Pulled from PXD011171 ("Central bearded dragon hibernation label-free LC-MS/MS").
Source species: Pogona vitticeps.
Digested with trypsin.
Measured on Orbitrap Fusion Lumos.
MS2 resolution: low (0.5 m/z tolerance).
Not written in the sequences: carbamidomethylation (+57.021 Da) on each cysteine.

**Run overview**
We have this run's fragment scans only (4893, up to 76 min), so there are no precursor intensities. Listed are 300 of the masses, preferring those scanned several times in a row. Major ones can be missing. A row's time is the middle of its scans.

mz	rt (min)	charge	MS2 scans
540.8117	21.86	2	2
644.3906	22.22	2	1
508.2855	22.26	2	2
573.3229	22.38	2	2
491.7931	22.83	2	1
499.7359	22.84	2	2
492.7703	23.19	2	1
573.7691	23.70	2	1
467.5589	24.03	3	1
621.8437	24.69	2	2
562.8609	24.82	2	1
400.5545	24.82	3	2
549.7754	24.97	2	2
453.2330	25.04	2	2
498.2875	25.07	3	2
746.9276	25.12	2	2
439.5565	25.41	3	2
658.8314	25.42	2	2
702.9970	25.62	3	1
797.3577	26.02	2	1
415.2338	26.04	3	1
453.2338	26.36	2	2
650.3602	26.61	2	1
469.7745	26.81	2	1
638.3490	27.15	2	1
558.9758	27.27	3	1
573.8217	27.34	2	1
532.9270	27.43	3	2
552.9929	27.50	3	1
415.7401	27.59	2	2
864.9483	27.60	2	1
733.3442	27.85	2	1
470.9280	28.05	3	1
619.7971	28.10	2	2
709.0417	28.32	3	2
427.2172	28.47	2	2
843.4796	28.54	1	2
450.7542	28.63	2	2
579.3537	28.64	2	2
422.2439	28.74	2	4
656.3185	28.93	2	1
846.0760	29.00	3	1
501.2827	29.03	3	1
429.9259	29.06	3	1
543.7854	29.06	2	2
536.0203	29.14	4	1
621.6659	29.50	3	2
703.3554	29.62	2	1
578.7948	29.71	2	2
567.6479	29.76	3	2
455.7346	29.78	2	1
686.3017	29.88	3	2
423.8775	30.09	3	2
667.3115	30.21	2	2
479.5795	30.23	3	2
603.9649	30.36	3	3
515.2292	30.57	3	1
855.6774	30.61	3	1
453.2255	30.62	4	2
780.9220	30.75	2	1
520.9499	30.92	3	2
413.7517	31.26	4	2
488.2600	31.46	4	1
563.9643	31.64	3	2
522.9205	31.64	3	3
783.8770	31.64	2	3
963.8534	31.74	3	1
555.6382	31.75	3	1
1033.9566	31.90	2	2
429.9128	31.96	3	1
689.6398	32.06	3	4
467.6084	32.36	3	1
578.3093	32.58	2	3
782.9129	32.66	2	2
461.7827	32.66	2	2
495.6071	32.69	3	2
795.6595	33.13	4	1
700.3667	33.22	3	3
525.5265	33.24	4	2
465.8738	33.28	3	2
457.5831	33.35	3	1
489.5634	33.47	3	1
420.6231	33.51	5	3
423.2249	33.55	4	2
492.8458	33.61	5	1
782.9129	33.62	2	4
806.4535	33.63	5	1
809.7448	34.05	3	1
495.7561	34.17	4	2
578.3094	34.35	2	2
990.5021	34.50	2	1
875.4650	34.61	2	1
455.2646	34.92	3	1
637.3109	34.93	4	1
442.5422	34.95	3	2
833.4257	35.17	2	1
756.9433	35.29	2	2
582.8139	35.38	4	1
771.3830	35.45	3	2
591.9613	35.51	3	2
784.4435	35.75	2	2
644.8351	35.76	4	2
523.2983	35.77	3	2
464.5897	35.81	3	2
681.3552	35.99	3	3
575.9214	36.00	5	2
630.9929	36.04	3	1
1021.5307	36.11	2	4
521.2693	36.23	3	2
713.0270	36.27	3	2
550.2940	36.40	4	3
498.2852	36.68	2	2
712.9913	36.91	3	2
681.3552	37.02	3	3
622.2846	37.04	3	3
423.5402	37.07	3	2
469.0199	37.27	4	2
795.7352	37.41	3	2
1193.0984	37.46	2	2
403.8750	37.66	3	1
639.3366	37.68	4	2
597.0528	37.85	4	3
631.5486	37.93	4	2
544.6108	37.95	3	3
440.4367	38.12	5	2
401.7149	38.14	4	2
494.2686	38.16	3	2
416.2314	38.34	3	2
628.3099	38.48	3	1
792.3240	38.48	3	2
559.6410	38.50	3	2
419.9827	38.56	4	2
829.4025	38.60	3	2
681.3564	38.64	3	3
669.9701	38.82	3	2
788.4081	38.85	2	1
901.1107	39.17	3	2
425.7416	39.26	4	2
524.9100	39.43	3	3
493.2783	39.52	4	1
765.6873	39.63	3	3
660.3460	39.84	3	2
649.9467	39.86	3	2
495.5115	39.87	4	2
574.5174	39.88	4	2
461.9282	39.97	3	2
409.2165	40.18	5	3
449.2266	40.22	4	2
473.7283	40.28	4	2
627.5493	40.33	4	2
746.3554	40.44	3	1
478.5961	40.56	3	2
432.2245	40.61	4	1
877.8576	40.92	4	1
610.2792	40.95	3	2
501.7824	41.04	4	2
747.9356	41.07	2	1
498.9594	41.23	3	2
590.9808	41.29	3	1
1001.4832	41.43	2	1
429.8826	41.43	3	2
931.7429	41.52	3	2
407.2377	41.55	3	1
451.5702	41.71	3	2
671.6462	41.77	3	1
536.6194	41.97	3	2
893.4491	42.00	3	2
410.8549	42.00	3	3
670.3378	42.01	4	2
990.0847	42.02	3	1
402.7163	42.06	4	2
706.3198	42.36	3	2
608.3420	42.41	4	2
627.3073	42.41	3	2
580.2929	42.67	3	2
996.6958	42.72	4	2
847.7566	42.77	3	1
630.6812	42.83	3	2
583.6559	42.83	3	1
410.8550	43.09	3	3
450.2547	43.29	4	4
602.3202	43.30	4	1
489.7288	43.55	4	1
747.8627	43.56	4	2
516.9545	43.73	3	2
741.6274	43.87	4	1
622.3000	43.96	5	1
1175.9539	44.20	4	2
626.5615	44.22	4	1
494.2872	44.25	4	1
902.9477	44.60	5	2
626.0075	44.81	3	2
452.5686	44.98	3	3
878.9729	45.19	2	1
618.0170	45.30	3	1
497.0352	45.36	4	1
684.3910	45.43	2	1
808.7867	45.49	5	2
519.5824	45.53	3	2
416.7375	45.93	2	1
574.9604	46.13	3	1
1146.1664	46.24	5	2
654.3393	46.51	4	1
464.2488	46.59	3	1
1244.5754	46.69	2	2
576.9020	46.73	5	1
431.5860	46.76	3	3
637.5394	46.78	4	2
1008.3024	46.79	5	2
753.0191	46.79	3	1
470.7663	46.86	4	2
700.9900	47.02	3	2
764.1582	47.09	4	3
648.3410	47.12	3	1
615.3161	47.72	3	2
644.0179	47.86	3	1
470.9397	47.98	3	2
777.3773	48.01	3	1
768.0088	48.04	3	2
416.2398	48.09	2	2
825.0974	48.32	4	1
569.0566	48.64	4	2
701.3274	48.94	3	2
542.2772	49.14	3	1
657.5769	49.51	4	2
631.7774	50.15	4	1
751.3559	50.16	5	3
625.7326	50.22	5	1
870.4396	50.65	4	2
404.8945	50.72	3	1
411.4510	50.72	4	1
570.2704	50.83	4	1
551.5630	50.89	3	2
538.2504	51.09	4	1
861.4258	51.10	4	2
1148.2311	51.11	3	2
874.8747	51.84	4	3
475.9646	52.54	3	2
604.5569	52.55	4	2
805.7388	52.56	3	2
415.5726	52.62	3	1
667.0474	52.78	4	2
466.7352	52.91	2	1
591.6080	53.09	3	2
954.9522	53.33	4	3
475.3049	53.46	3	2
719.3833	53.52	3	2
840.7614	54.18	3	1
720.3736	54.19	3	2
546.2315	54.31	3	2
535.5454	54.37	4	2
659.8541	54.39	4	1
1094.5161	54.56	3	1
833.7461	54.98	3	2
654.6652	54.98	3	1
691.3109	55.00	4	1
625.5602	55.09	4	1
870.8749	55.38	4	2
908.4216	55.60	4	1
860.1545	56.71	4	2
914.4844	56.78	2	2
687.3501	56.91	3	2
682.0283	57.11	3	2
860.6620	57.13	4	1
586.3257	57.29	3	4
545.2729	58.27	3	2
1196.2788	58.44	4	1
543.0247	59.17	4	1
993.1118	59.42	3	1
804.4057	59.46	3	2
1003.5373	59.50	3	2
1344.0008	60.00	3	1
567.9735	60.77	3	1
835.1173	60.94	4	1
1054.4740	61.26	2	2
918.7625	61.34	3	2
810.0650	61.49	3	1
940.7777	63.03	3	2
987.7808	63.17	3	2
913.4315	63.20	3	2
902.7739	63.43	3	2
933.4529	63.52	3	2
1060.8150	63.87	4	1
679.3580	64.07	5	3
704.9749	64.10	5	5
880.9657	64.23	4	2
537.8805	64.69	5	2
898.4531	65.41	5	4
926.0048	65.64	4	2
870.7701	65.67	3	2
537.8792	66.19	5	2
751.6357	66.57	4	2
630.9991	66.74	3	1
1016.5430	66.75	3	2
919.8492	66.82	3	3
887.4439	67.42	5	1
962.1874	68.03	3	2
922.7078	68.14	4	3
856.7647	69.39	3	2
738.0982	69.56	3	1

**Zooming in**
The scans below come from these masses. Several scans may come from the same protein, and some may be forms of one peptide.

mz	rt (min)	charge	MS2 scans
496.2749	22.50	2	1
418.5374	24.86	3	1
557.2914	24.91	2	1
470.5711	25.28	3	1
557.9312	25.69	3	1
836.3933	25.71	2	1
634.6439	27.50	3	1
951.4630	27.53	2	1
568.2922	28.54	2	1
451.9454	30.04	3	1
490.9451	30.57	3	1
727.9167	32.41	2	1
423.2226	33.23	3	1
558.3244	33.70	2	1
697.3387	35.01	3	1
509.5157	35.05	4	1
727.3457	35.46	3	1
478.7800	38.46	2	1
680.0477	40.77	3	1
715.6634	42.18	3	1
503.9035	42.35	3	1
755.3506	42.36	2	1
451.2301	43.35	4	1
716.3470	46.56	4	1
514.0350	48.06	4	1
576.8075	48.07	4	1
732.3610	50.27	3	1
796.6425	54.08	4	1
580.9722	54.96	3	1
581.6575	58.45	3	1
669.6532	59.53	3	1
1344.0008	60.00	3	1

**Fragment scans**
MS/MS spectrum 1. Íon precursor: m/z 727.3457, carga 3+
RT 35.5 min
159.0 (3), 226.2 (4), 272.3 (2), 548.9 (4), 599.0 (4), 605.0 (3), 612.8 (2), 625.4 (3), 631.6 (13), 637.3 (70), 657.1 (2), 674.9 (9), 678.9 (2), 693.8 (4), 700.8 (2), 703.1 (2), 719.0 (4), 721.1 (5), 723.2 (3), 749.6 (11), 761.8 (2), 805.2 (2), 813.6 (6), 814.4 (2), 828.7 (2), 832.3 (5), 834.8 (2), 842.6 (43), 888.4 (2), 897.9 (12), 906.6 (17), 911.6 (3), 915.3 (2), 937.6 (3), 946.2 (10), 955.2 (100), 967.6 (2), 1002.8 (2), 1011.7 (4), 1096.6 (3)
Assignment: SALPQGEGQTDESEYKERR, 99%
From: Regulating synaptic membrane exocytosis protein 1 isoform X1 (RIMS1, A0ABM5GDQ8)
Fragment matches: b2 = 159.0, b3 = 272.3, y8++ = 548.9, y16+++ = 637.3, y10++ = 657.1, y17+++ = 674.9, y12++ = 749.6, y14++ = 842.6, y15-NH3++ or y15-H2O++ = 897.9, y15++ = 906.6, y16-H2O++ or y16-NH3++ = 946.2, y16++ = 955.2, y7 = 967.6, y17++ = 1011.7, y8 = 1096.6

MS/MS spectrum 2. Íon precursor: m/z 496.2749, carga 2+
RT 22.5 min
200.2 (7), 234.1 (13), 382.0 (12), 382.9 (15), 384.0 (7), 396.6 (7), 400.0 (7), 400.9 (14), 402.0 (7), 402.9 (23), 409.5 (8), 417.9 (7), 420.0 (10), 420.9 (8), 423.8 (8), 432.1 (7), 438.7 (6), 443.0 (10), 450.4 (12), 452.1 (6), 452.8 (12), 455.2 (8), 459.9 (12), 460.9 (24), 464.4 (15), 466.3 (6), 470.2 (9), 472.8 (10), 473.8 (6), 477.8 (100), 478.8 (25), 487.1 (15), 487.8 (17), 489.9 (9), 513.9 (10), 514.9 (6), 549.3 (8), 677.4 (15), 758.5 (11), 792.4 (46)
Assignment: AKDKVSESK, 99%
From: Keratin, type I cytoskeletal 19 (LOC110074852, A0A6J0SXS1) (or a close relative)
Fragment matches: b2 = 200.2, y2 = 234.1, y4 = 450.4, y8++ = 460.9, parent-H2O++ = 487.1, y5 = 549.3, y6 = 677.4, b7 = 758.5, y7 = 792.4

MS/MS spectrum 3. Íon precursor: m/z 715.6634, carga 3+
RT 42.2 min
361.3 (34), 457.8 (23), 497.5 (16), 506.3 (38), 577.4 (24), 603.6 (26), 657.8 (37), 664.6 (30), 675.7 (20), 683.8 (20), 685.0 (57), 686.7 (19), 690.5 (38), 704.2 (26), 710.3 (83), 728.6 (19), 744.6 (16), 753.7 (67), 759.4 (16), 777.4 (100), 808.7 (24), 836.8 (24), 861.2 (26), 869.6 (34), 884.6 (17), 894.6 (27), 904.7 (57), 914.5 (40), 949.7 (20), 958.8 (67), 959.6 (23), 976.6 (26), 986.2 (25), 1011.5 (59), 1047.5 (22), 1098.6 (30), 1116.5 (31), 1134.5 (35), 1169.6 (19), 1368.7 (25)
Assignment: SSYSSQHGAAASPHSLSEWR, 99%
From: Membrane-associated phosphatidylinositol transfer protein 1 isoform X1 (PITPNM1, A0ABM5F849)
Fragment matches: y2 = 361.3, y7++ = 457.8, y8++ = 506.3, y4 = 577.4, y17+++ = 603.6, y18+++ or b19+++ = 657.8, y13++ or b14++ = 685.0, y19+++ = 686.7, y5 = 690.5, b15++ = 728.6, y14-H2O++ = 744.6, y14++ = 753.7, y6-H2O or b7-H2O = 759.4, y6 or b7 = 777.4, y15-H2O++ = 808.7, y16++ = 861.2, y17++ = 904.7, y7 = 914.5, b10 = 976.6, b19++ or y18++ = 986.2, y8 = 1011.5, b11 = 1047.5, y9 = 1098.6, b12 = 1134.5, y10 = 1169.6, b14 or y13 = 1368.7

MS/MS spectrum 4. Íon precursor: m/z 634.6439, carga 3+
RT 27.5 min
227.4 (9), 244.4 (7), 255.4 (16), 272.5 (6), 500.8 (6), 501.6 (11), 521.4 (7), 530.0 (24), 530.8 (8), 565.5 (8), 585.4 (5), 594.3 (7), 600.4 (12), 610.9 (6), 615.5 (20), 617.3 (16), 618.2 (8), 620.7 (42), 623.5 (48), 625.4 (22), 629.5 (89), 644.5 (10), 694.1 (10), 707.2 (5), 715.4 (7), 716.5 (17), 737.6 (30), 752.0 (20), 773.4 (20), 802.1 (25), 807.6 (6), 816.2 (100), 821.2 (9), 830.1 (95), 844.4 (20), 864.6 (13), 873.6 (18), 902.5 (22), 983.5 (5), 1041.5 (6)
Assignment: SRGQSQAEREGTGSAQPR, 99%
From: Membrane-associated phosphatidylinositol transfer protein 1 isoform X1 (PITPNM1, A0ABM5F849)
Fragment matches: b2 = 244.4, y2 = 272.5, b9++ = 500.8, y10++ = 530.0, b10++ = 565.5, y6 = 615.5, b12++ or b6 = 644.5, y13++ = 694.1, b7 = 715.4, y7 or b14++ = 716.5, y14++ = 737.6, b15++ = 752.0, y8 = 773.4, b16++ = 816.2, y16-H2O++ = 821.2, y16++ = 830.1, b8 = 844.4, b17++ = 864.6, y9 = 902.5, b9-NH3 = 983.5, y10-NH3 = 1041.5

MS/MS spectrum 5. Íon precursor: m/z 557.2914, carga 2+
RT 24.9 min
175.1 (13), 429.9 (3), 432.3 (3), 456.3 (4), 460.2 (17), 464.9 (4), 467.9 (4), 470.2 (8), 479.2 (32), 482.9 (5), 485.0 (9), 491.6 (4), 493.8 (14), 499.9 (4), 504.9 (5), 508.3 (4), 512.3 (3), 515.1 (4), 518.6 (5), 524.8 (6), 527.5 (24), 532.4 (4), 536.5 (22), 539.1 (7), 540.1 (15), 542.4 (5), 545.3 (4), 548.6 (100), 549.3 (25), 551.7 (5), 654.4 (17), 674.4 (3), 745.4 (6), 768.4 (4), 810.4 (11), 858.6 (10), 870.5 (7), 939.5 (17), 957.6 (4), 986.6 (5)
Assignment: SRSEPPRER, 98%
From: Regulating synaptic membrane exocytosis protein 1 isoform X1 (RIMS1, A0ABM5GDQ8)
Fragment matches: y1 = 175.1, a4 = 432.3, y3 or b4 = 460.2, parent-H2O++ = 548.6, y5 or b6 = 654.4, b7 = 810.4, y7 = 870.5, b8 = 939.5

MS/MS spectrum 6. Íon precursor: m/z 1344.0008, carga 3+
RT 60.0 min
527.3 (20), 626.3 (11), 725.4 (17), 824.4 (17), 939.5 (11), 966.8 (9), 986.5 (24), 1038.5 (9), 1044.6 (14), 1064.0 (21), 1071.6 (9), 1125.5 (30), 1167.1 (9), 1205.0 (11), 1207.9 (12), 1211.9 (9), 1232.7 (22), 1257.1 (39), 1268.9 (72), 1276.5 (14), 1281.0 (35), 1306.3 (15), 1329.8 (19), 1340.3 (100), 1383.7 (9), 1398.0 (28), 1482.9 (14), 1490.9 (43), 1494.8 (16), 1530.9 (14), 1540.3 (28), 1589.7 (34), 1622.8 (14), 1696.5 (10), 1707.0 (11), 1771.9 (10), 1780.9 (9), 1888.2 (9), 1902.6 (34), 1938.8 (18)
Assignment: IIPGADADVVVWDPEATKTISAGTQVQGGDVNLYENMR, 90%
From: Dihydropyrimidinase-related protein 5 isoform X1 (DPYSL5, A0ABM5F8S4)
Fragment matches: a8 or b14++ = 725.4, a9 = 824.4, y7 = 939.5, y8 = 1038.5, b22++ = 1125.5, b24++ = 1205.0, b25++ or y36+++ = 1268.9, y25++ = 1340.3, y26++ = 1398.0, y27++ = 1490.9, y13 = 1494.8, y28++ = 1540.3, y29++ = 1589.7, y14 = 1622.8, y16 = 1780.9, y36++ = 1902.6, y18 = 1938.8

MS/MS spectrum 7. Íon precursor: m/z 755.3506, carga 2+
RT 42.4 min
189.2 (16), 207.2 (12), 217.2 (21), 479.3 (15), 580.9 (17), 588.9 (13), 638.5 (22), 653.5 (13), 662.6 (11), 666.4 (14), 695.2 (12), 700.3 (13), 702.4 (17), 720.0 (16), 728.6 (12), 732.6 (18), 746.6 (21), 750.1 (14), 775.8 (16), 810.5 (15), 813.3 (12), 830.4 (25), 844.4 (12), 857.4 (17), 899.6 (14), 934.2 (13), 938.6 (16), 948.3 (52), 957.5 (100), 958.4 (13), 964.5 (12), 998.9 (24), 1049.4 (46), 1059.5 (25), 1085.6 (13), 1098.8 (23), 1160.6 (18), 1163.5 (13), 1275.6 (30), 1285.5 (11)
Assignment: AYDTTKQRPDEW, 99%
From: Phospholipid-transporting ATPase (ATP8A1, A0A6J0SZS7)
Fragment matches: a2 = 207.2, b2-H2O = 217.2, y9++ = 580.9, b10++ = 588.9, y10++ = 638.5, b11++ = 653.5, y5 = 702.4, y11++ = 720.0, parent-H2O++ = 746.6, y6 = 830.4, b8 = 964.5, y8 = 1059.5, y9 = 1160.6, y10 = 1275.6

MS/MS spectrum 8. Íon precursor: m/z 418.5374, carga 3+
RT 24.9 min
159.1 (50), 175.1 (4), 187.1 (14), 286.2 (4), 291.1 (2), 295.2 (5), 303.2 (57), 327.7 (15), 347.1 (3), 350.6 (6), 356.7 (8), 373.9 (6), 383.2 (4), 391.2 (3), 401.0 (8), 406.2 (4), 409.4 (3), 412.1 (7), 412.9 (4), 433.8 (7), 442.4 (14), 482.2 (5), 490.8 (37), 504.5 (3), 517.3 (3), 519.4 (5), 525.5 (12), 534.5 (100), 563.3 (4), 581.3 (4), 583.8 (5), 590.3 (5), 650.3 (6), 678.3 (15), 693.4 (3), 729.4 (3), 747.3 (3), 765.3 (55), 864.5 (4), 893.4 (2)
Assignment: SVSPHRGDDQR, 99%
From: Regulating synaptic membrane exocytosis protein 1 isoform X1 (RIMS1, A0ABM5GDQ8)
Fragment matches: a2 = 159.1, y1 = 175.1, b2 = 187.1, y2-NH3 = 286.2, y2 = 303.2, y8+++ = 327.7, y9+++ = 356.7, y6++ = 373.9, y3-NH3 = 401.0, y7++ = 442.4, y8++ = 490.8, y9-H2O++ = 525.5, y9++ = 534.5, y10++ = 583.8, y5 = 590.3

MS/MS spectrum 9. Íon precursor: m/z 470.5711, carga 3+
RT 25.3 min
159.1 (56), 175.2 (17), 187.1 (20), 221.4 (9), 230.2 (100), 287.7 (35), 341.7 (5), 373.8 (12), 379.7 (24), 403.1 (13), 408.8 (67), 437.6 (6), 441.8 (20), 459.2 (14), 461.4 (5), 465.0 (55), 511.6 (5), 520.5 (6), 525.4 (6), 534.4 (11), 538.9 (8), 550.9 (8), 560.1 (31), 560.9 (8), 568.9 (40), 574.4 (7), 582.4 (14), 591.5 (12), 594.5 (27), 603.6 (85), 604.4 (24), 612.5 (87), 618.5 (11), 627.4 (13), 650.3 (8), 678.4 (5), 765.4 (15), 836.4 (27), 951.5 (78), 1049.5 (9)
Relative to scan 8, this peptide measures about 156.10 Da heavier. Shared peaks include scan 8's b2 and y1. Shifted by that mass, divided by the ion's charge: scan 8's y2 to 459.2 (y3 here), y7++ to 520.5 (y8++ here), y8++ to 568.9 (y9++ here), y8+++ to 379.7 (y9+++ here), y9++ to 612.5 (y10++ here).
Assignment: SVSPHRGDDQRR, 99%
From: Regulating synaptic membrane exocytosis protein 1 isoform X1 (RIMS1, A0ABM5GDQ8)
Fragment matches: a2 = 159.1, y1 = 175.2, b2 = 187.1, y3++ = 230.2, y4++ = 287.7, y6++ = 373.8, y9+++ = 379.7, y10+++ = 408.8, y11+++ = 441.8, y3 = 459.2, parent-H2O+++ = 465.0, y8++ = 520.5, y9++ = 568.9, y4 = 574.4, y10++ = 612.5, b11++ = 618.5, b8 = 836.4, b9 = 951.5

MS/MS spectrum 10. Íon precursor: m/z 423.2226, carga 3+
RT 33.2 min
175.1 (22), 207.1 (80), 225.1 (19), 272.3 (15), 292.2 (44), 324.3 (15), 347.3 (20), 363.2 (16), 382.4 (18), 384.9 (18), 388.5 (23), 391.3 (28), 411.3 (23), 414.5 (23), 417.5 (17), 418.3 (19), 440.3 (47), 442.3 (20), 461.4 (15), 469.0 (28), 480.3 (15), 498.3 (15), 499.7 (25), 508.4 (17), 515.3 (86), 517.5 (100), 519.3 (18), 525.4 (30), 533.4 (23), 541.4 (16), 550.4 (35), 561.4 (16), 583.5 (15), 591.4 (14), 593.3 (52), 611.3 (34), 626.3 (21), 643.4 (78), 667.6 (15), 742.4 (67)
Assignment: AYPGHVQPATAR, 99%
From: Protein Hook homolog 3 isoform X1 (HOOK3, A0A6J0U8L8)
Fragment matches: y1 = 175.1, a2 = 207.1, y3 = 347.3, y4 = 418.3, y8++ = 440.3, b9++ = 461.4, y9++ = 469.0, y5-NH3 or a5 = 498.3, y5 = 515.3, y10++ = 517.5, y6-NH3 = 626.3, y6 = 643.4, y7 = 742.4

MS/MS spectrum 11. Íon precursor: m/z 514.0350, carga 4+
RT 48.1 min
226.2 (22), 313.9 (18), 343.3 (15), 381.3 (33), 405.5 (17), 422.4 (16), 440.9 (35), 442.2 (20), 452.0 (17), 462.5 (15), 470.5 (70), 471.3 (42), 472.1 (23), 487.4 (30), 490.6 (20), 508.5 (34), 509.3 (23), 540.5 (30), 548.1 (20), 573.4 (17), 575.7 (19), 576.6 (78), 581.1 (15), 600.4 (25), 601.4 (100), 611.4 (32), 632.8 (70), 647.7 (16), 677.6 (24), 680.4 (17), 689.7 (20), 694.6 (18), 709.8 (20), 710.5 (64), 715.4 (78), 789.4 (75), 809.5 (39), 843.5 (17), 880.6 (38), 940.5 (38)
Assignment: GVDRTPYLGDVAVVAHAGKK, 99%
From: Dihydropyrimidinase-related protein 5 isoform X1 (DPYSL5, A0ABM5F8S4)
Fragment matches: b6++ = 313.9, y8++ = 405.5, y13+++ = 422.4, y9++ = 440.9, b8++ = 452.0, y10++ = 490.6, y5 = 540.5, y11++ = 548.1, y12++ = 576.6, y6 = 611.4, y13++ = 632.8, y7 = 710.5, b7 = 789.4, y8 = 809.5, y9 = 880.6

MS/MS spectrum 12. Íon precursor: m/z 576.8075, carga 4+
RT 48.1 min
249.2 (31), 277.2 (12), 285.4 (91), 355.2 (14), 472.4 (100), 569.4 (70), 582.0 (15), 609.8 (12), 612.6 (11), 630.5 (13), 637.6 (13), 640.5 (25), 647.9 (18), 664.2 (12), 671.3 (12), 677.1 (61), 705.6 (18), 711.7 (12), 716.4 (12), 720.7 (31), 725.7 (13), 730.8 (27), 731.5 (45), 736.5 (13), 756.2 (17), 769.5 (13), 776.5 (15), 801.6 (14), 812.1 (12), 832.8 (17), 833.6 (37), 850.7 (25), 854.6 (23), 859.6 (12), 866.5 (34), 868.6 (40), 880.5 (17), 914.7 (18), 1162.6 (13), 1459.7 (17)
Assignment: IYSLKVECGPKYPEAPPTVR, 99%
From: Ubiquitin-conjugating enzyme E2 variant 2 isoform X1 (UBE2V2, A0A6J0THV6)
Fragment matches: a2 = 249.2, b2 = 277.2, y5++ = 285.4, y4 = 472.4, y5 = 569.4, y6 = 640.5, y18+++ = 677.1, y19+++ = 731.5, y13++ = 736.5, y7 = 769.5, b14++ = 832.8, b7 = 833.6, y15++ = 850.7, b15-H2O++ = 859.6, y8 = 866.5, b15++ = 868.6, y16++ = 914.7

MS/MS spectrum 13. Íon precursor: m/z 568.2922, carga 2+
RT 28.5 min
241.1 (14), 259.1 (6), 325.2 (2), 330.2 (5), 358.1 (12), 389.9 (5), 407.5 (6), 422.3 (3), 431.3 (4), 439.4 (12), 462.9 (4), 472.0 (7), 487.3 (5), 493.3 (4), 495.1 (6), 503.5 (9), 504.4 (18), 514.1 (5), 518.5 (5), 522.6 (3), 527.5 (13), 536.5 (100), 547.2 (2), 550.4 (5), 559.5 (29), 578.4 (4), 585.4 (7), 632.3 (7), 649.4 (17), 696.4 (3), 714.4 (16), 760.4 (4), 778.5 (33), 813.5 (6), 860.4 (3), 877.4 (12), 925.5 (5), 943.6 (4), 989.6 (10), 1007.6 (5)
Assignment: [Acetyl]-SEVEAM[Oxidation]RKK, 99%
From: Cytochrome c oxidase subunit (COX6B1, A0A6J0V3Y5)
Fragment matches: b2-H2O = 241.1, b2 = 259.1, y5++ = 325.2, a3 = 330.2, b3 = 358.1, y6++ = 389.9, y3 = 431.3, y7++ = 439.4, b4 = 487.3, parent-H2O++ = 559.5, y4 = 578.4, y5-NH3 = 632.3, y5 = 649.4, y6-H2O = 760.4, y6 = 778.5, y7-NH3 = 860.4, y7 = 877.4, b8 or y8-NH3 = 989.6

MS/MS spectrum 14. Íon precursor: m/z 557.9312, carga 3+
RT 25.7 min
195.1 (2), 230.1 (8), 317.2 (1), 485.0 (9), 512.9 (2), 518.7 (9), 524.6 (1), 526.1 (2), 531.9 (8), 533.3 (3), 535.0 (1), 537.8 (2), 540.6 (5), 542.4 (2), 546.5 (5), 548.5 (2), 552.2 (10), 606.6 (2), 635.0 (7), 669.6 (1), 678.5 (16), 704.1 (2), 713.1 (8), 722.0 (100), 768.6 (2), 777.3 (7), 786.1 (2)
Assignment: TQSSGQDGRSHEQVR, 99%
From: Phosphatidylinositol 4-phosphate 5-kinase type-1 gamma isoform X1 (PIP5K1C, A0ABM5ELM6)
Fragment matches: b2 = 230.1, y8++ = 485.0, y14-H2O+++ or y14-NH3+++ = 518.7, y9-H2O++ = 533.3, y9++ = 542.4, parent-H2O+++ = 552.2, y11++ = 635.0, y12++ = 678.5, y13-H2O++ = 713.1, y13++ = 722.0, y14++ = 786.1

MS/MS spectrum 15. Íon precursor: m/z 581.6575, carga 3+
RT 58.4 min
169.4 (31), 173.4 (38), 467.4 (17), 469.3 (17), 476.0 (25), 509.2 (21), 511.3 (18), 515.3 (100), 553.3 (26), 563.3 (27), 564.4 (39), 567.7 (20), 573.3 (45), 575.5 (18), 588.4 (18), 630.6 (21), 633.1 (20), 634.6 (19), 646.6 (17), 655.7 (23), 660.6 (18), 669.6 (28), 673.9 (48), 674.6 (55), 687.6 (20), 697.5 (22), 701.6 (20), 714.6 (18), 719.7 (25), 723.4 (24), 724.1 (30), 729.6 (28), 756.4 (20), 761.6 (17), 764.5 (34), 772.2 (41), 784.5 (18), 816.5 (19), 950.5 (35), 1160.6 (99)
Assignment: SLPVSVPIWGFKEQR, 99%
From: Proline-rich AKT1 substrate 1 (AKT1S1, A0A6J0TN33)
Fragment matches: y7++ = 476.0, y13+++ = 515.3, y10++ = 630.6, y11++ = 673.9, y12-H2O++ = 714.6, y12++ = 723.4, y6 = 764.5, y13++ = 772.2, y7 = 950.5, y9 = 1160.6

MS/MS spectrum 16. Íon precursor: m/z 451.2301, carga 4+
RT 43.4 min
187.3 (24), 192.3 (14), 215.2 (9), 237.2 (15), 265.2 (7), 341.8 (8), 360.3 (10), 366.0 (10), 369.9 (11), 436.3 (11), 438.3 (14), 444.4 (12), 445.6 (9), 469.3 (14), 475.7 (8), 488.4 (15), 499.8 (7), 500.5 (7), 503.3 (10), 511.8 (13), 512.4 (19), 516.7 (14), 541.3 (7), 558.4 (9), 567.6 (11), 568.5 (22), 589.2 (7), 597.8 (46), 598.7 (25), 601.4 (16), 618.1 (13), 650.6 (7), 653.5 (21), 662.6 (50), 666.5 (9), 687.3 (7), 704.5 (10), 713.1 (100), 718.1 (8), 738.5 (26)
Assignment: YTLTEGDFHHLKNAR, 99%
From: Voltage-dependent calcium channel beta subunit-associated regulatory protein (CBARP, A0ABM5EMC3)
Fragment matches: a2 = 237.2, b2 = 265.2, y8+++ = 341.8, y3 = 360.3, y6++ = 369.9, y7++ = 438.3, y4 = 488.4, y8++ = 511.8, y10++ = 597.8, y5 or b10++ = 601.4, y11++ = 662.6, y12++ = 713.1, y6 = 738.5

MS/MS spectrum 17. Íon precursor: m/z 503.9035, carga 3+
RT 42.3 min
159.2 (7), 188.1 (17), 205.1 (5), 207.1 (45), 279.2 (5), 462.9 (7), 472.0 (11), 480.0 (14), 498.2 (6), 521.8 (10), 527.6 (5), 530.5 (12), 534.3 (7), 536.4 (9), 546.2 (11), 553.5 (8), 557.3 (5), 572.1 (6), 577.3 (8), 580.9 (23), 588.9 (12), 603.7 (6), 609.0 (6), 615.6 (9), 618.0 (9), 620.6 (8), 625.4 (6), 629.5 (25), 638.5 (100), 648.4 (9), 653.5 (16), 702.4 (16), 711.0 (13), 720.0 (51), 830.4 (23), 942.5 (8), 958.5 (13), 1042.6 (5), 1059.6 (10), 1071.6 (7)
Same neutral mass as scan 7, at another charge and at about the same time. The peaks in common include scan 7's b10++, b11++, y5, y6, y8, y9++, y10++ and y11++.
Assignment: AYDTTKQRPDEW, 99%
From: Phospholipid-transporting ATPase (ATP8A1, A0A6J0SZS7)
Fragment matches: W immonium = 159.2, y1-NH3 = 188.1, y1 = 205.1, a2 = 207.1, y7++ = 480.0, parent-H2O+++ = 498.2, y8++ = 530.5, b5-H2O = 534.3, y4 = 546.2, y9++ = 580.9, b10++ = 588.9, y10-H2O++ = 629.5, y10++ = 638.5, b11++ = 653.5, y5 = 702.4, y11-H2O++ = 711.0, y11++ = 720.0, y6 = 830.4, y7 = 958.5, y8-NH3 = 1042.6, y8 = 1059.6

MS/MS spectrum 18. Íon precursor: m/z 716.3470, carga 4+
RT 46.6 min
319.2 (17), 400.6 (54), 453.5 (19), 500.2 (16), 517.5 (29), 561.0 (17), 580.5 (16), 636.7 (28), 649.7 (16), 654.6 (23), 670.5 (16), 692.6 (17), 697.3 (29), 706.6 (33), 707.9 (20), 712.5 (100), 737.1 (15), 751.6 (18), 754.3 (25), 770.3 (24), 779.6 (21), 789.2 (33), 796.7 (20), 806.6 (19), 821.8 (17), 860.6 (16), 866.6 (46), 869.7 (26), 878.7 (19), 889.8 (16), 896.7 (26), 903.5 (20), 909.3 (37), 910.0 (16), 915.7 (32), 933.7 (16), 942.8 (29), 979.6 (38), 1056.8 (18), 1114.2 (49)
Assignment: HGGMRDLHESGFSLSGSQIDDHVPKR, 99%
From: Dihydropyrimidinase-related protein 5 isoform X1 (DPYSL5, A0ABM5F8S4)
Fragment matches: y3 = 400.6, b9++ = 517.5, b10++ = 561.0, y5 = 636.7, b6 = 654.6, b13++ = 706.6, y6 = 751.6, b14-H2O++ = 754.3, y14++ = 770.3, b15++ = 806.6, y7 = 866.6, b17-H2O++ = 869.7, b17++ = 878.7, y25+++ = 909.3, y17++ = 915.7, b18-H2O++ = 933.7, b18++ = 942.8, y8 = 979.6, b20++ = 1056.8, b21++ = 1114.2

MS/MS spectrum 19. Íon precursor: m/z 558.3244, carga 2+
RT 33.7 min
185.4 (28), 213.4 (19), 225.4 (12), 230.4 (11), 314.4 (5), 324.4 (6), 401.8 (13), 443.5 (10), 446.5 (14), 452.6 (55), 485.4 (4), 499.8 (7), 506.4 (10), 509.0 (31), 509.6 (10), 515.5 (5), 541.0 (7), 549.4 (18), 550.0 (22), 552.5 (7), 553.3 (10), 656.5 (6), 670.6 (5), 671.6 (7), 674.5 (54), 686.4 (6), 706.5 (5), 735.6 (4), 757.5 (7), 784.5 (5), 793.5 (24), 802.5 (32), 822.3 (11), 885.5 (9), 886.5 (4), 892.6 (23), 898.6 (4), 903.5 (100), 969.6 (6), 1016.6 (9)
Assignment: VLTKDLGGNAK, 99%
From: Isocitrate dehydrogenase [NAD] subunit, mitochondrial (IDH3A, A0A6J0T351)
Fragment matches: a2 = 185.4, b2 = 213.4, y8++ = 401.8, y9-H2O++ = 443.5, y5 = 446.5, y9++ = 452.6, b10++ = 485.4, y10++ = 509.0, parent-H2O++ = 549.4, y7-H2O = 656.5, b6 = 670.6, y7 = 674.5, y8 = 802.5, y9-H2O = 885.5, b9 = 898.6, y9 = 903.5, b10 = 969.6, y10 = 1016.6

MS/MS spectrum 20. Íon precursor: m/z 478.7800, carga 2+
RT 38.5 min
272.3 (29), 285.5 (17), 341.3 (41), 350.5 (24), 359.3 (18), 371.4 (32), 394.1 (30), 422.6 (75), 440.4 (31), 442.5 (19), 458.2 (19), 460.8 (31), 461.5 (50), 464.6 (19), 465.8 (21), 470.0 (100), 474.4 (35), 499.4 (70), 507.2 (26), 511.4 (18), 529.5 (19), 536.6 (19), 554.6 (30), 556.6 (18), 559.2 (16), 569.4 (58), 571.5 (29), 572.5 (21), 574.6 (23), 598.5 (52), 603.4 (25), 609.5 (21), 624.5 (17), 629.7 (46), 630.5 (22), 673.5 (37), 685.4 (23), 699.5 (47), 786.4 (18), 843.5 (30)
Assignment: [Acetyl]-AGSTVKVPR, 99%
From: Ubiquitin-conjugating enzyme E2 variant 2 isoform X1 (UBE2V2, A0A6J0THV6)
Fragment matches: y2 = 272.3, y6++ = 350.5, b4 = 359.3, y3 = 371.4, y7++ = 394.1, y8++ = 422.6, b5 = 458.2, parent-H2O++ = 470.0, y4 = 499.4, b6-NH3 = 569.4, y5 = 598.5, b7 = 685.4, y6 = 699.5, y7 = 786.4, y8 = 843.5

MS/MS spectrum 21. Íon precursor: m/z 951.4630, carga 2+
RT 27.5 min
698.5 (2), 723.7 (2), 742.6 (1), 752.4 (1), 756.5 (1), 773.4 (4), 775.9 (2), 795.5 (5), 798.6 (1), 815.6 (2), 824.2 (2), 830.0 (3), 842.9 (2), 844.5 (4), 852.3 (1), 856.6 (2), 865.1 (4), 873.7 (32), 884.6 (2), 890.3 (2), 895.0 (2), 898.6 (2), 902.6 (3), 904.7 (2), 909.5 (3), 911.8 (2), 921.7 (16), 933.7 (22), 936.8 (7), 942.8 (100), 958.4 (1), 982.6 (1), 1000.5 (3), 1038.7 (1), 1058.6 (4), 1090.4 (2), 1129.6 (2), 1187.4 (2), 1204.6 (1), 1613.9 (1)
The same neutral mass as scan 4, at another charge and at about the same time. The peaks in common include that scan's b8, y8, y9 and y16++.
Assignment: SRGQSQAEREGTGSAQPR, 90%
From: Membrane-associated phosphatidylinositol transfer protein 1 isoform X1 (PITPNM1, A0ABM5F849)
Fragment matches: y8 = 773.4, y16++ = 830.0, b8 = 844.5, y9 = 902.6, parent-H2O++ = 942.8, b9 = 1000.5, y10 = 1058.6, b10 = 1129.6

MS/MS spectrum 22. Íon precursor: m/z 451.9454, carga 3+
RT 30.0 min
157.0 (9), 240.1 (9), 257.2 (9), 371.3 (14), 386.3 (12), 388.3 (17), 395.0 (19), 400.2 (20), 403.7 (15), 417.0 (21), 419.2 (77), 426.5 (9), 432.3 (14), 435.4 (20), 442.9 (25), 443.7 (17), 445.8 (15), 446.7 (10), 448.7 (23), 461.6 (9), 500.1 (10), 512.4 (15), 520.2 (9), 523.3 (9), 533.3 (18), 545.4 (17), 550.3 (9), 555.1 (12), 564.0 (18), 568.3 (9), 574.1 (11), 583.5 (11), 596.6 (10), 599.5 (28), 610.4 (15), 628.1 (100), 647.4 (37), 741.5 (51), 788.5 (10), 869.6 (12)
Assignment: VGAEKKPVLKER, 99%
From: Zinc finger protein 638 isoform X2 (ZNF638, A0ABM5GKU6)
Fragment matches: b2 or y1-H2O = 157.0, y6++ = 371.3, y10+++ = 400.2, y11+++ = 419.2, y3 = 432.3, y7++ = 435.4, y4 = 545.4, y9++ = 564.0, y10++ = 599.5, y11++ = 628.1, y6 = 741.5, y7 = 869.6

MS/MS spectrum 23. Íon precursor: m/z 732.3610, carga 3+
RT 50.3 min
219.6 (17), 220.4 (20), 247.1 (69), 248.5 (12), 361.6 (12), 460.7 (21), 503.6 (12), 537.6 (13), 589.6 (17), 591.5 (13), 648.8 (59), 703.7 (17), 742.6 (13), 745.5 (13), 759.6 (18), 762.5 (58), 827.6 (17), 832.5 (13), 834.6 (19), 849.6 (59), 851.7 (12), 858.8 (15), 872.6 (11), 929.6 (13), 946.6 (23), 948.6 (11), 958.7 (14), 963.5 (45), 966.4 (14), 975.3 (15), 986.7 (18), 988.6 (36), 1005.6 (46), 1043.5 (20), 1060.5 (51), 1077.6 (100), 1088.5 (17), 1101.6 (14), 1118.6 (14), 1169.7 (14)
Assignment: FVTKINMNGINNSNGMVDAR, 99%
From: Ubiquitin-conjugating enzyme E2 variant 2 isoform X1 (UBE2V2, A0A6J0THV6)
Fragment matches: b2 = 247.1, b9++ = 503.6, b5 = 589.6, y5 = 591.5, b6 = 703.7, y7-NH3 = 745.5, y7 = 762.5, y8-NH3 = 832.5, b7 = 834.6, y8 = 849.6, y16-H2O++ = 851.7, y9-NH3 = 946.6, b8 = 948.6, y9 = 963.5, y18++ = 975.3, b9-NH3 = 988.6, b9 = 1005.6, y10 = 1077.6, b10 = 1118.6

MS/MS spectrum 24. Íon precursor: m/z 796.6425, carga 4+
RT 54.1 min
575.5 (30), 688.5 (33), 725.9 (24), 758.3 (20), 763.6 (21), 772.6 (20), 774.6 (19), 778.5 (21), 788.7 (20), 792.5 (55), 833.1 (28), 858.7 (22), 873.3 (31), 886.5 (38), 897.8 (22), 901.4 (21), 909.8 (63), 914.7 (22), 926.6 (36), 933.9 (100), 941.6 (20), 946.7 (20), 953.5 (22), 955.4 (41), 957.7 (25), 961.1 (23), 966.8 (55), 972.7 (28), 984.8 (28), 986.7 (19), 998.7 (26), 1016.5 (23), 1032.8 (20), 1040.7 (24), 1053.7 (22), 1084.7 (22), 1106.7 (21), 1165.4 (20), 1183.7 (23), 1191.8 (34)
Assignment: MVRQPSRESTDGSINSYSSEGNLIFPGVR, 90%
From: Regulating synaptic membrane exocytosis protein 1 isoform X1 (RIMS1, A0ABM5GDQ8)
Fragment matches: y5 = 575.5, y6 = 688.5, y14++ = 763.6, parent-H2O++++ = 792.5, b23+++ = 833.1, b16++ = 873.3, b17++ = 955.4, y9 = 972.7, b8 = 984.8, b18++ = 998.7, b9-H2O = 1053.7, y10-NH3 = 1084.7, b20++ = 1106.7, y22++ = 1165.4

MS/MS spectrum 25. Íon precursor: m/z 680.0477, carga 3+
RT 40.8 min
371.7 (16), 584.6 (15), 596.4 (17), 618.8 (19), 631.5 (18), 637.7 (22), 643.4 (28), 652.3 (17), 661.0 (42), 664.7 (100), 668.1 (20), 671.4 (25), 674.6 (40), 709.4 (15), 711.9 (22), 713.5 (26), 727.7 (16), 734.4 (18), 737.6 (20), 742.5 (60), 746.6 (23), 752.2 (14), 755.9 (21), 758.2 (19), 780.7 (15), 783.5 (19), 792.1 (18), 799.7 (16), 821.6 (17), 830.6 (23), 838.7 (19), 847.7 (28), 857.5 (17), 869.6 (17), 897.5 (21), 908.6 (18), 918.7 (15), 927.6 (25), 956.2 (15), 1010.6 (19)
Assignment: KAVLTEAPSLTGQPGAGQGKK, 90%
From: Phosphatidylinositol 4-phosphate 5-kinase type-1 gamma isoform X1 (PIP5K1C, A0ABM5ELM6)
Fragment matches: b7 = 713.5, y8 = 742.5, b9 = 897.5, y10 = 927.6, b10 = 1010.6

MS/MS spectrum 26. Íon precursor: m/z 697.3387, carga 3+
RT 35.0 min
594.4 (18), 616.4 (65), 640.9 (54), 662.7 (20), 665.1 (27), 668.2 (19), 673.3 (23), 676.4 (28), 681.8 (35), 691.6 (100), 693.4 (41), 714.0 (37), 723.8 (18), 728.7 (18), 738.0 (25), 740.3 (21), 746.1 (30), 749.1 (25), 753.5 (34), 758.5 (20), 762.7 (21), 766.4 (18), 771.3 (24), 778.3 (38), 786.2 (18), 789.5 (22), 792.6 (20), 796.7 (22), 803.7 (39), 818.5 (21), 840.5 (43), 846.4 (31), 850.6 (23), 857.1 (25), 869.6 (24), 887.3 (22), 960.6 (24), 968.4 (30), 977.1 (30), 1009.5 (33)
Assignment: HSQLQATQDIQSHPDTQR, 99%
From: Regulating synaptic membrane exocytosis protein 1 isoform X1 (RIMS1, A0ABM5GDQ8)
Fragment matches: b5 = 594.4, y5 = 616.4, parent-H2O+++ = 691.6, b13++ = 738.0, y13++ = 749.1, y6 = 753.5, b7 = 766.4, y7 = 840.5, y15++ = 869.6, y8 = 968.4, y17++ = 977.1, b9 = 1009.5

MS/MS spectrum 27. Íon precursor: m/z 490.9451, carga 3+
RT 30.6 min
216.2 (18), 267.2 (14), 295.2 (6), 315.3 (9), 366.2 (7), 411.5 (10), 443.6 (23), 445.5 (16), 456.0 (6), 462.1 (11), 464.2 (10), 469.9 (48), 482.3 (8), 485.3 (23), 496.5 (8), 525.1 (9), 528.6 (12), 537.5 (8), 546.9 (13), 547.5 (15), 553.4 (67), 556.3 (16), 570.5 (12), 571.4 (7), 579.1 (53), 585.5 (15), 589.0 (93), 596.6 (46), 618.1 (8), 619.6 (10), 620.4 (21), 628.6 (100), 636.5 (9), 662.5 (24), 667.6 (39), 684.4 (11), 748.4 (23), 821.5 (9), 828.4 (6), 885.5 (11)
Assignment: SKVTAVHKANIM[Oxidation]R, 99%
From: Isocitrate dehydrogenase [NAD] subunit, mitochondrial (IDH3A, A0A6J0T351)
Fragment matches: b2 = 216.2, b3 = 315.3, y7++ = 443.6, y12-H2O+++ = 456.0, b9++ or y12+++ = 462.1, parent-H2O+++ = 485.3, y9++ = 528.6, y10++ = 579.1, y5 = 620.4, y11++ = 628.6, y6 = 748.4, y7 = 885.5

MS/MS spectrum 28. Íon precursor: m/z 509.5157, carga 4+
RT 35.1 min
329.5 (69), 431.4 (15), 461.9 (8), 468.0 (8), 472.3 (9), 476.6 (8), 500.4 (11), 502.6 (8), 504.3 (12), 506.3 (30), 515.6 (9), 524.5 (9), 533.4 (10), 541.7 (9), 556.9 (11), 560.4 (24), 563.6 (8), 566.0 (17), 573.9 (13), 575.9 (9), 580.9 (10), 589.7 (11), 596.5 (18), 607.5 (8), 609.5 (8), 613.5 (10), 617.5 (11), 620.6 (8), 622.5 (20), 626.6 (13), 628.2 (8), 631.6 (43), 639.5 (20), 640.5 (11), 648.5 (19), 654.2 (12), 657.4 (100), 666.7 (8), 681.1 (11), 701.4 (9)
Assignment: SSTRESKSTTLTVPEQQR, 90%
From: Regulating synaptic membrane exocytosis protein 1 isoform X1 (RIMS1, A0ABM5GDQ8)
Fragment matches: y5++ = 329.5, y3 = 431.4, b10++ or a5 = 533.4, y4 = 560.4, b12-H2O++ = 631.6, b6 = 648.5, y5 = 657.4

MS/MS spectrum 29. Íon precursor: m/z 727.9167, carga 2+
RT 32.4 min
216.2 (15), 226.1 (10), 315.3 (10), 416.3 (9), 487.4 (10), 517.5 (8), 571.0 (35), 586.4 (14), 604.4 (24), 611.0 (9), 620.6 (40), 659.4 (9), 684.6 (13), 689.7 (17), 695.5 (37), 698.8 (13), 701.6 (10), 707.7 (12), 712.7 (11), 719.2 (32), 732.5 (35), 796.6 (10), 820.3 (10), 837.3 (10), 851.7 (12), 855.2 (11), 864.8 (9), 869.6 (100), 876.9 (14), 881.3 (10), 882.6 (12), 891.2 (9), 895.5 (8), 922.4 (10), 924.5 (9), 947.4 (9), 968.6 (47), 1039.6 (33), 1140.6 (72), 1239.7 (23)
Relative to scan 27, this peptide measures about 15.99 Da lighter. Shared peaks include scan 27's b2 and b3. Shifted by that mass, divided by the ion's charge: scan 27's y5 to 604.4, y6 to 732.5, y7 to 869.6, y10++ to 571.0, y11++ to 620.6.
Assignment: SKVTAVHKANIMR, 99%
From: Isocitrate dehydrogenase [NAD] subunit, mitochondrial (IDH3A, A0A6J0T351)
Fragment matches: b2 = 216.2, b3 = 315.3, b4 = 416.3, b5 = 487.4, y10++ = 571.0, b6 or y5-H2O = 586.4, y5 = 604.4, y11++ = 620.6, y12++ = 684.6, parent-H2O++ = 719.2, y6 = 732.5, b8 = 851.7, y7 = 869.6, y8 = 968.6, y9 = 1039.6, y10 = 1140.6, y11 = 1239.7

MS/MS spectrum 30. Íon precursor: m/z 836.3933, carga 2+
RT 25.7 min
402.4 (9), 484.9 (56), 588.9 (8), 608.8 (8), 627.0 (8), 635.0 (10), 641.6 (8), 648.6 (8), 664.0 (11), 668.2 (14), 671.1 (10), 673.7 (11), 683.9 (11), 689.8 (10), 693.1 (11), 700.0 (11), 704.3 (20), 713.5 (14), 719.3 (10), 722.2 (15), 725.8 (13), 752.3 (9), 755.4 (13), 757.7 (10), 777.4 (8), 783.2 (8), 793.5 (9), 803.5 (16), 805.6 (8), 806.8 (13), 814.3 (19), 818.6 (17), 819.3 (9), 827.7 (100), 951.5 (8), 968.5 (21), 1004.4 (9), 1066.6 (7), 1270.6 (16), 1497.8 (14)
The same neutral mass as scan 14, at another charge and at about the same time. The peaks in common include that scan's y8++, y11++ and y13++.
Assignment: TQSSGQDGRSHEQVR, 99%
From: Phosphatidylinositol 4-phosphate 5-kinase type-1 gamma isoform X1 (PIP5K1C, A0ABM5ELM6)
Fragment matches: y3 = 402.4, y8++ = 484.9, y11++ = 635.0, b13++ = 700.0, b7 = 704.3, y13++ = 722.2, y6 = 755.4, parent-H2O++ = 827.7, y8-NH3 = 951.5, y8 = 968.5, b10 = 1004.4, y9-NH3 = 1066.6, b12 = 1270.6, b14 = 1497.8

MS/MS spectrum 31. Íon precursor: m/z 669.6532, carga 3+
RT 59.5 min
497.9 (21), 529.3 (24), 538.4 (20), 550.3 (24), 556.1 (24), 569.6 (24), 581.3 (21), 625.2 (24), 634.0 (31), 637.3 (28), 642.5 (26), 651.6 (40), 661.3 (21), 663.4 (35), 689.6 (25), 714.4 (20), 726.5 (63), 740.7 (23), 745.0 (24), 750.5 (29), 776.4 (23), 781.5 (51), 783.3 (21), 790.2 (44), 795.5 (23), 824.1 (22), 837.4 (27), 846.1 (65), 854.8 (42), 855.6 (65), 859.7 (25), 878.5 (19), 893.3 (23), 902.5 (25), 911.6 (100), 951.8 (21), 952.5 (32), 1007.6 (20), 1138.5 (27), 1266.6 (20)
Assignment: NALEQGQQMEKLMEAMR, 99%
From: CAP-Gly domain-containing linker protein 2 isoform X1 (CLIP2, A0A6J0U9D1)
Fragment matches: b5-H2O = 538.4, y10++ = 634.0, y5 = 637.3, y12++ = 726.5, y6 = 750.5, y13++ = 790.2, y14++ = 854.8, y7 = 878.5, y15-H2O++ = 902.5, y15++ = 911.6, y8 = 1007.6, y9 = 1138.5, y10 = 1266.6

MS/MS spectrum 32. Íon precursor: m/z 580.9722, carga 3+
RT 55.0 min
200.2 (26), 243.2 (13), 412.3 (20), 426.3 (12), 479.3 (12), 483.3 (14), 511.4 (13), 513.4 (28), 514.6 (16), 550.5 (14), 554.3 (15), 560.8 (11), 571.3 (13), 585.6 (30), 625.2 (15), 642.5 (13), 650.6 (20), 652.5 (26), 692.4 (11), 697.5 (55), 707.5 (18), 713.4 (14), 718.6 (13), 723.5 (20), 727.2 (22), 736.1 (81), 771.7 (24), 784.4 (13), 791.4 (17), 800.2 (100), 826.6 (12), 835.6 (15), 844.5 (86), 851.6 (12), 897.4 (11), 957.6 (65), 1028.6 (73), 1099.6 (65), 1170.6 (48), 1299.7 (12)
Assignment: AAGAGNEAAALFLATHGAK, 99%
From: Rabankyrin-5 (ANKFY1, A0A6J0V6E0)
Fragment matches: b3 or y2-H2O = 200.2, a4 = 243.2, y4 = 412.3, y9++ = 479.3, y5 = 513.4, y11++ = 550.5, b7-NH3 = 554.3, b7 = 571.3, y12++ = 585.6, b8-NH3 = 625.2, y13++ = 650.6, y7 = 697.5, y14++ = 707.5, b9 = 713.4, y15++ = 736.1, y16++ = 771.7, b10 = 784.4, y17++ = 800.2, y18-H2O++ or y8-H2O = 826.6, y18++ = 835.6, y8 = 844.5, b11 = 897.4, y9 = 957.6, y10 = 1028.6, y11 = 1099.6, y12 = 1170.6, y13 = 1299.7

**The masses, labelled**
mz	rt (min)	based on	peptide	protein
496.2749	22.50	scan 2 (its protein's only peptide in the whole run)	AKDKVSESK	Keratin, type I cytoskeletal 19 (A0A6J0SXS1) (or a close relative) (rests on one peptide)
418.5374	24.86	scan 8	SVSPHRGDDQR	RIMS1
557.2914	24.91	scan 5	SRSEPPRER	RIMS1
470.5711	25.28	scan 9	SVSPHRGDDQRR	RIMS1
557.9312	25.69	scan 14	TQSSGQDGRSHEQVR	PIP5K1C
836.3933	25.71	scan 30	TQSSGQDGRSHEQVR	PIP5K1C
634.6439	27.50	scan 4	SRGQSQAEREGTGSAQPR	PITPNM1
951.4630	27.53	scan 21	SRGQSQAEREGTGSAQPR	PITPNM1
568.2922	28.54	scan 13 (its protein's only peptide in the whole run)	[Acetyl]-SEVEAM[Oxidation]RKK	COX6B1 (rests on one peptide)
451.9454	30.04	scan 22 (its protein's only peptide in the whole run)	VGAEKKPVLKER	ZNF638 (rests on one peptide)
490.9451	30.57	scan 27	SKVTAVHKANIM[Oxidation]R	IDH3A
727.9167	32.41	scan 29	SKVTAVHKANIMR	IDH3A
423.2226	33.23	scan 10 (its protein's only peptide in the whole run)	AYPGHVQPATAR	HOOK3 (rests on one peptide)
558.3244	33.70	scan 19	VLTKDLGGNAK	IDH3A
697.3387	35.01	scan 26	HSQLQATQDIQSHPDTQR	RIMS1
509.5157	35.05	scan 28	SSTRESKSTTLTVPEQQR	RIMS1
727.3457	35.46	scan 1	SALPQGEGQTDESEYKERR	RIMS1
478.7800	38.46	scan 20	[Acetyl]-AGSTVKVPR	UBE2V2
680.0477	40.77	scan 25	KAVLTEAPSLTGQPGAGQGKK	PIP5K1C
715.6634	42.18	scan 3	SSYSSQHGAAASPHSLSEWR	PITPNM1
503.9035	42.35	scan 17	AYDTTKQRPDEW	ATP8A1
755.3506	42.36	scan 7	AYDTTKQRPDEW	ATP8A1
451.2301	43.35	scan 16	YTLTEGDFHHLKNAR	CBARP
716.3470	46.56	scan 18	HGGMRDLHESGFSLSGSQIDDHVPKR	DPYSL5
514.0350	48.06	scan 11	GVDRTPYLGDVAVVAHAGKK	DPYSL5
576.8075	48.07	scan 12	IYSLKVECGPKYPEAPPTVR	UBE2V2
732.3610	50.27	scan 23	FVTKINMNGINNSNGMVDAR	UBE2V2
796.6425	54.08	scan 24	MVRQPSRESTDGSINSYSSEGNLIFPGVR	RIMS1
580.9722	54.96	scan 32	AAGAGNEAAALFLATHGAK	ANKFY1
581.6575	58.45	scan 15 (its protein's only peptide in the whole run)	SLPVSVPIWGFKEQR	AKT1S1 (rests on one peptide)
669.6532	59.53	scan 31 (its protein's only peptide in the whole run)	NALEQGQQMEKLMEAMR	CLIP2 (rests on one peptide)
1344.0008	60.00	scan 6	IIPGADADVVVWDPEATKTISAGTQVQGGDVNLYENMR	DPYSL5

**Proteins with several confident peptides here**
- Scans 1, 5, 8, 9, 24, 26 and 28: 7 peptides of Regulating synaptic membrane exocytosis protein 1 isoform X1 (RIMS1, A0ABM5GDQ8). These scans cover residues 262-270, 295-313, 412-429, 960-977, 985-996 and 1599-1627 of its 1810 residues.
- Scans 3, 4 and 21: 2 peptides of Membrane-associated phosphatidylinositol transfer protein 1 isoform X1 (PITPNM1, A0ABM5F849). These scans cover residues 330-349 and 1225-1242 of its 1256 residues.
- Scans 6, 11 and 18: 3 peptides of Dihydropyrimidinase-related protein 5 isoform X1 (DPYSL5, A0ABM5F8S4). These scans cover residues 398-435, 490-509 and 526-551 of its 568 residues.
- Scans 12, 20 and 23: 3 peptides of Ubiquitin-conjugating enzyme E2 variant 2 isoform X1 (UBE2V2, A0A6J0THV6). These scans cover residues 2-10 and 61-100 of its 144 residues.
- Scans 14, 25 and 30: 2 peptides of Phosphatidylinositol 4-phosphate 5-kinase type-1 gamma isoform X1 (PIP5K1C, A0ABM5ELM6). These scans cover residues 53-73 and 578-592 of its 720 residues.
- Scans 19, 27 and 29: 2 peptides of Isocitrate dehydrogenase [NAD] subunit, mitochondrial (IDH3A, A0A6J0T351). These scans cover residues 192-204 and 339-349 of its 365 residues.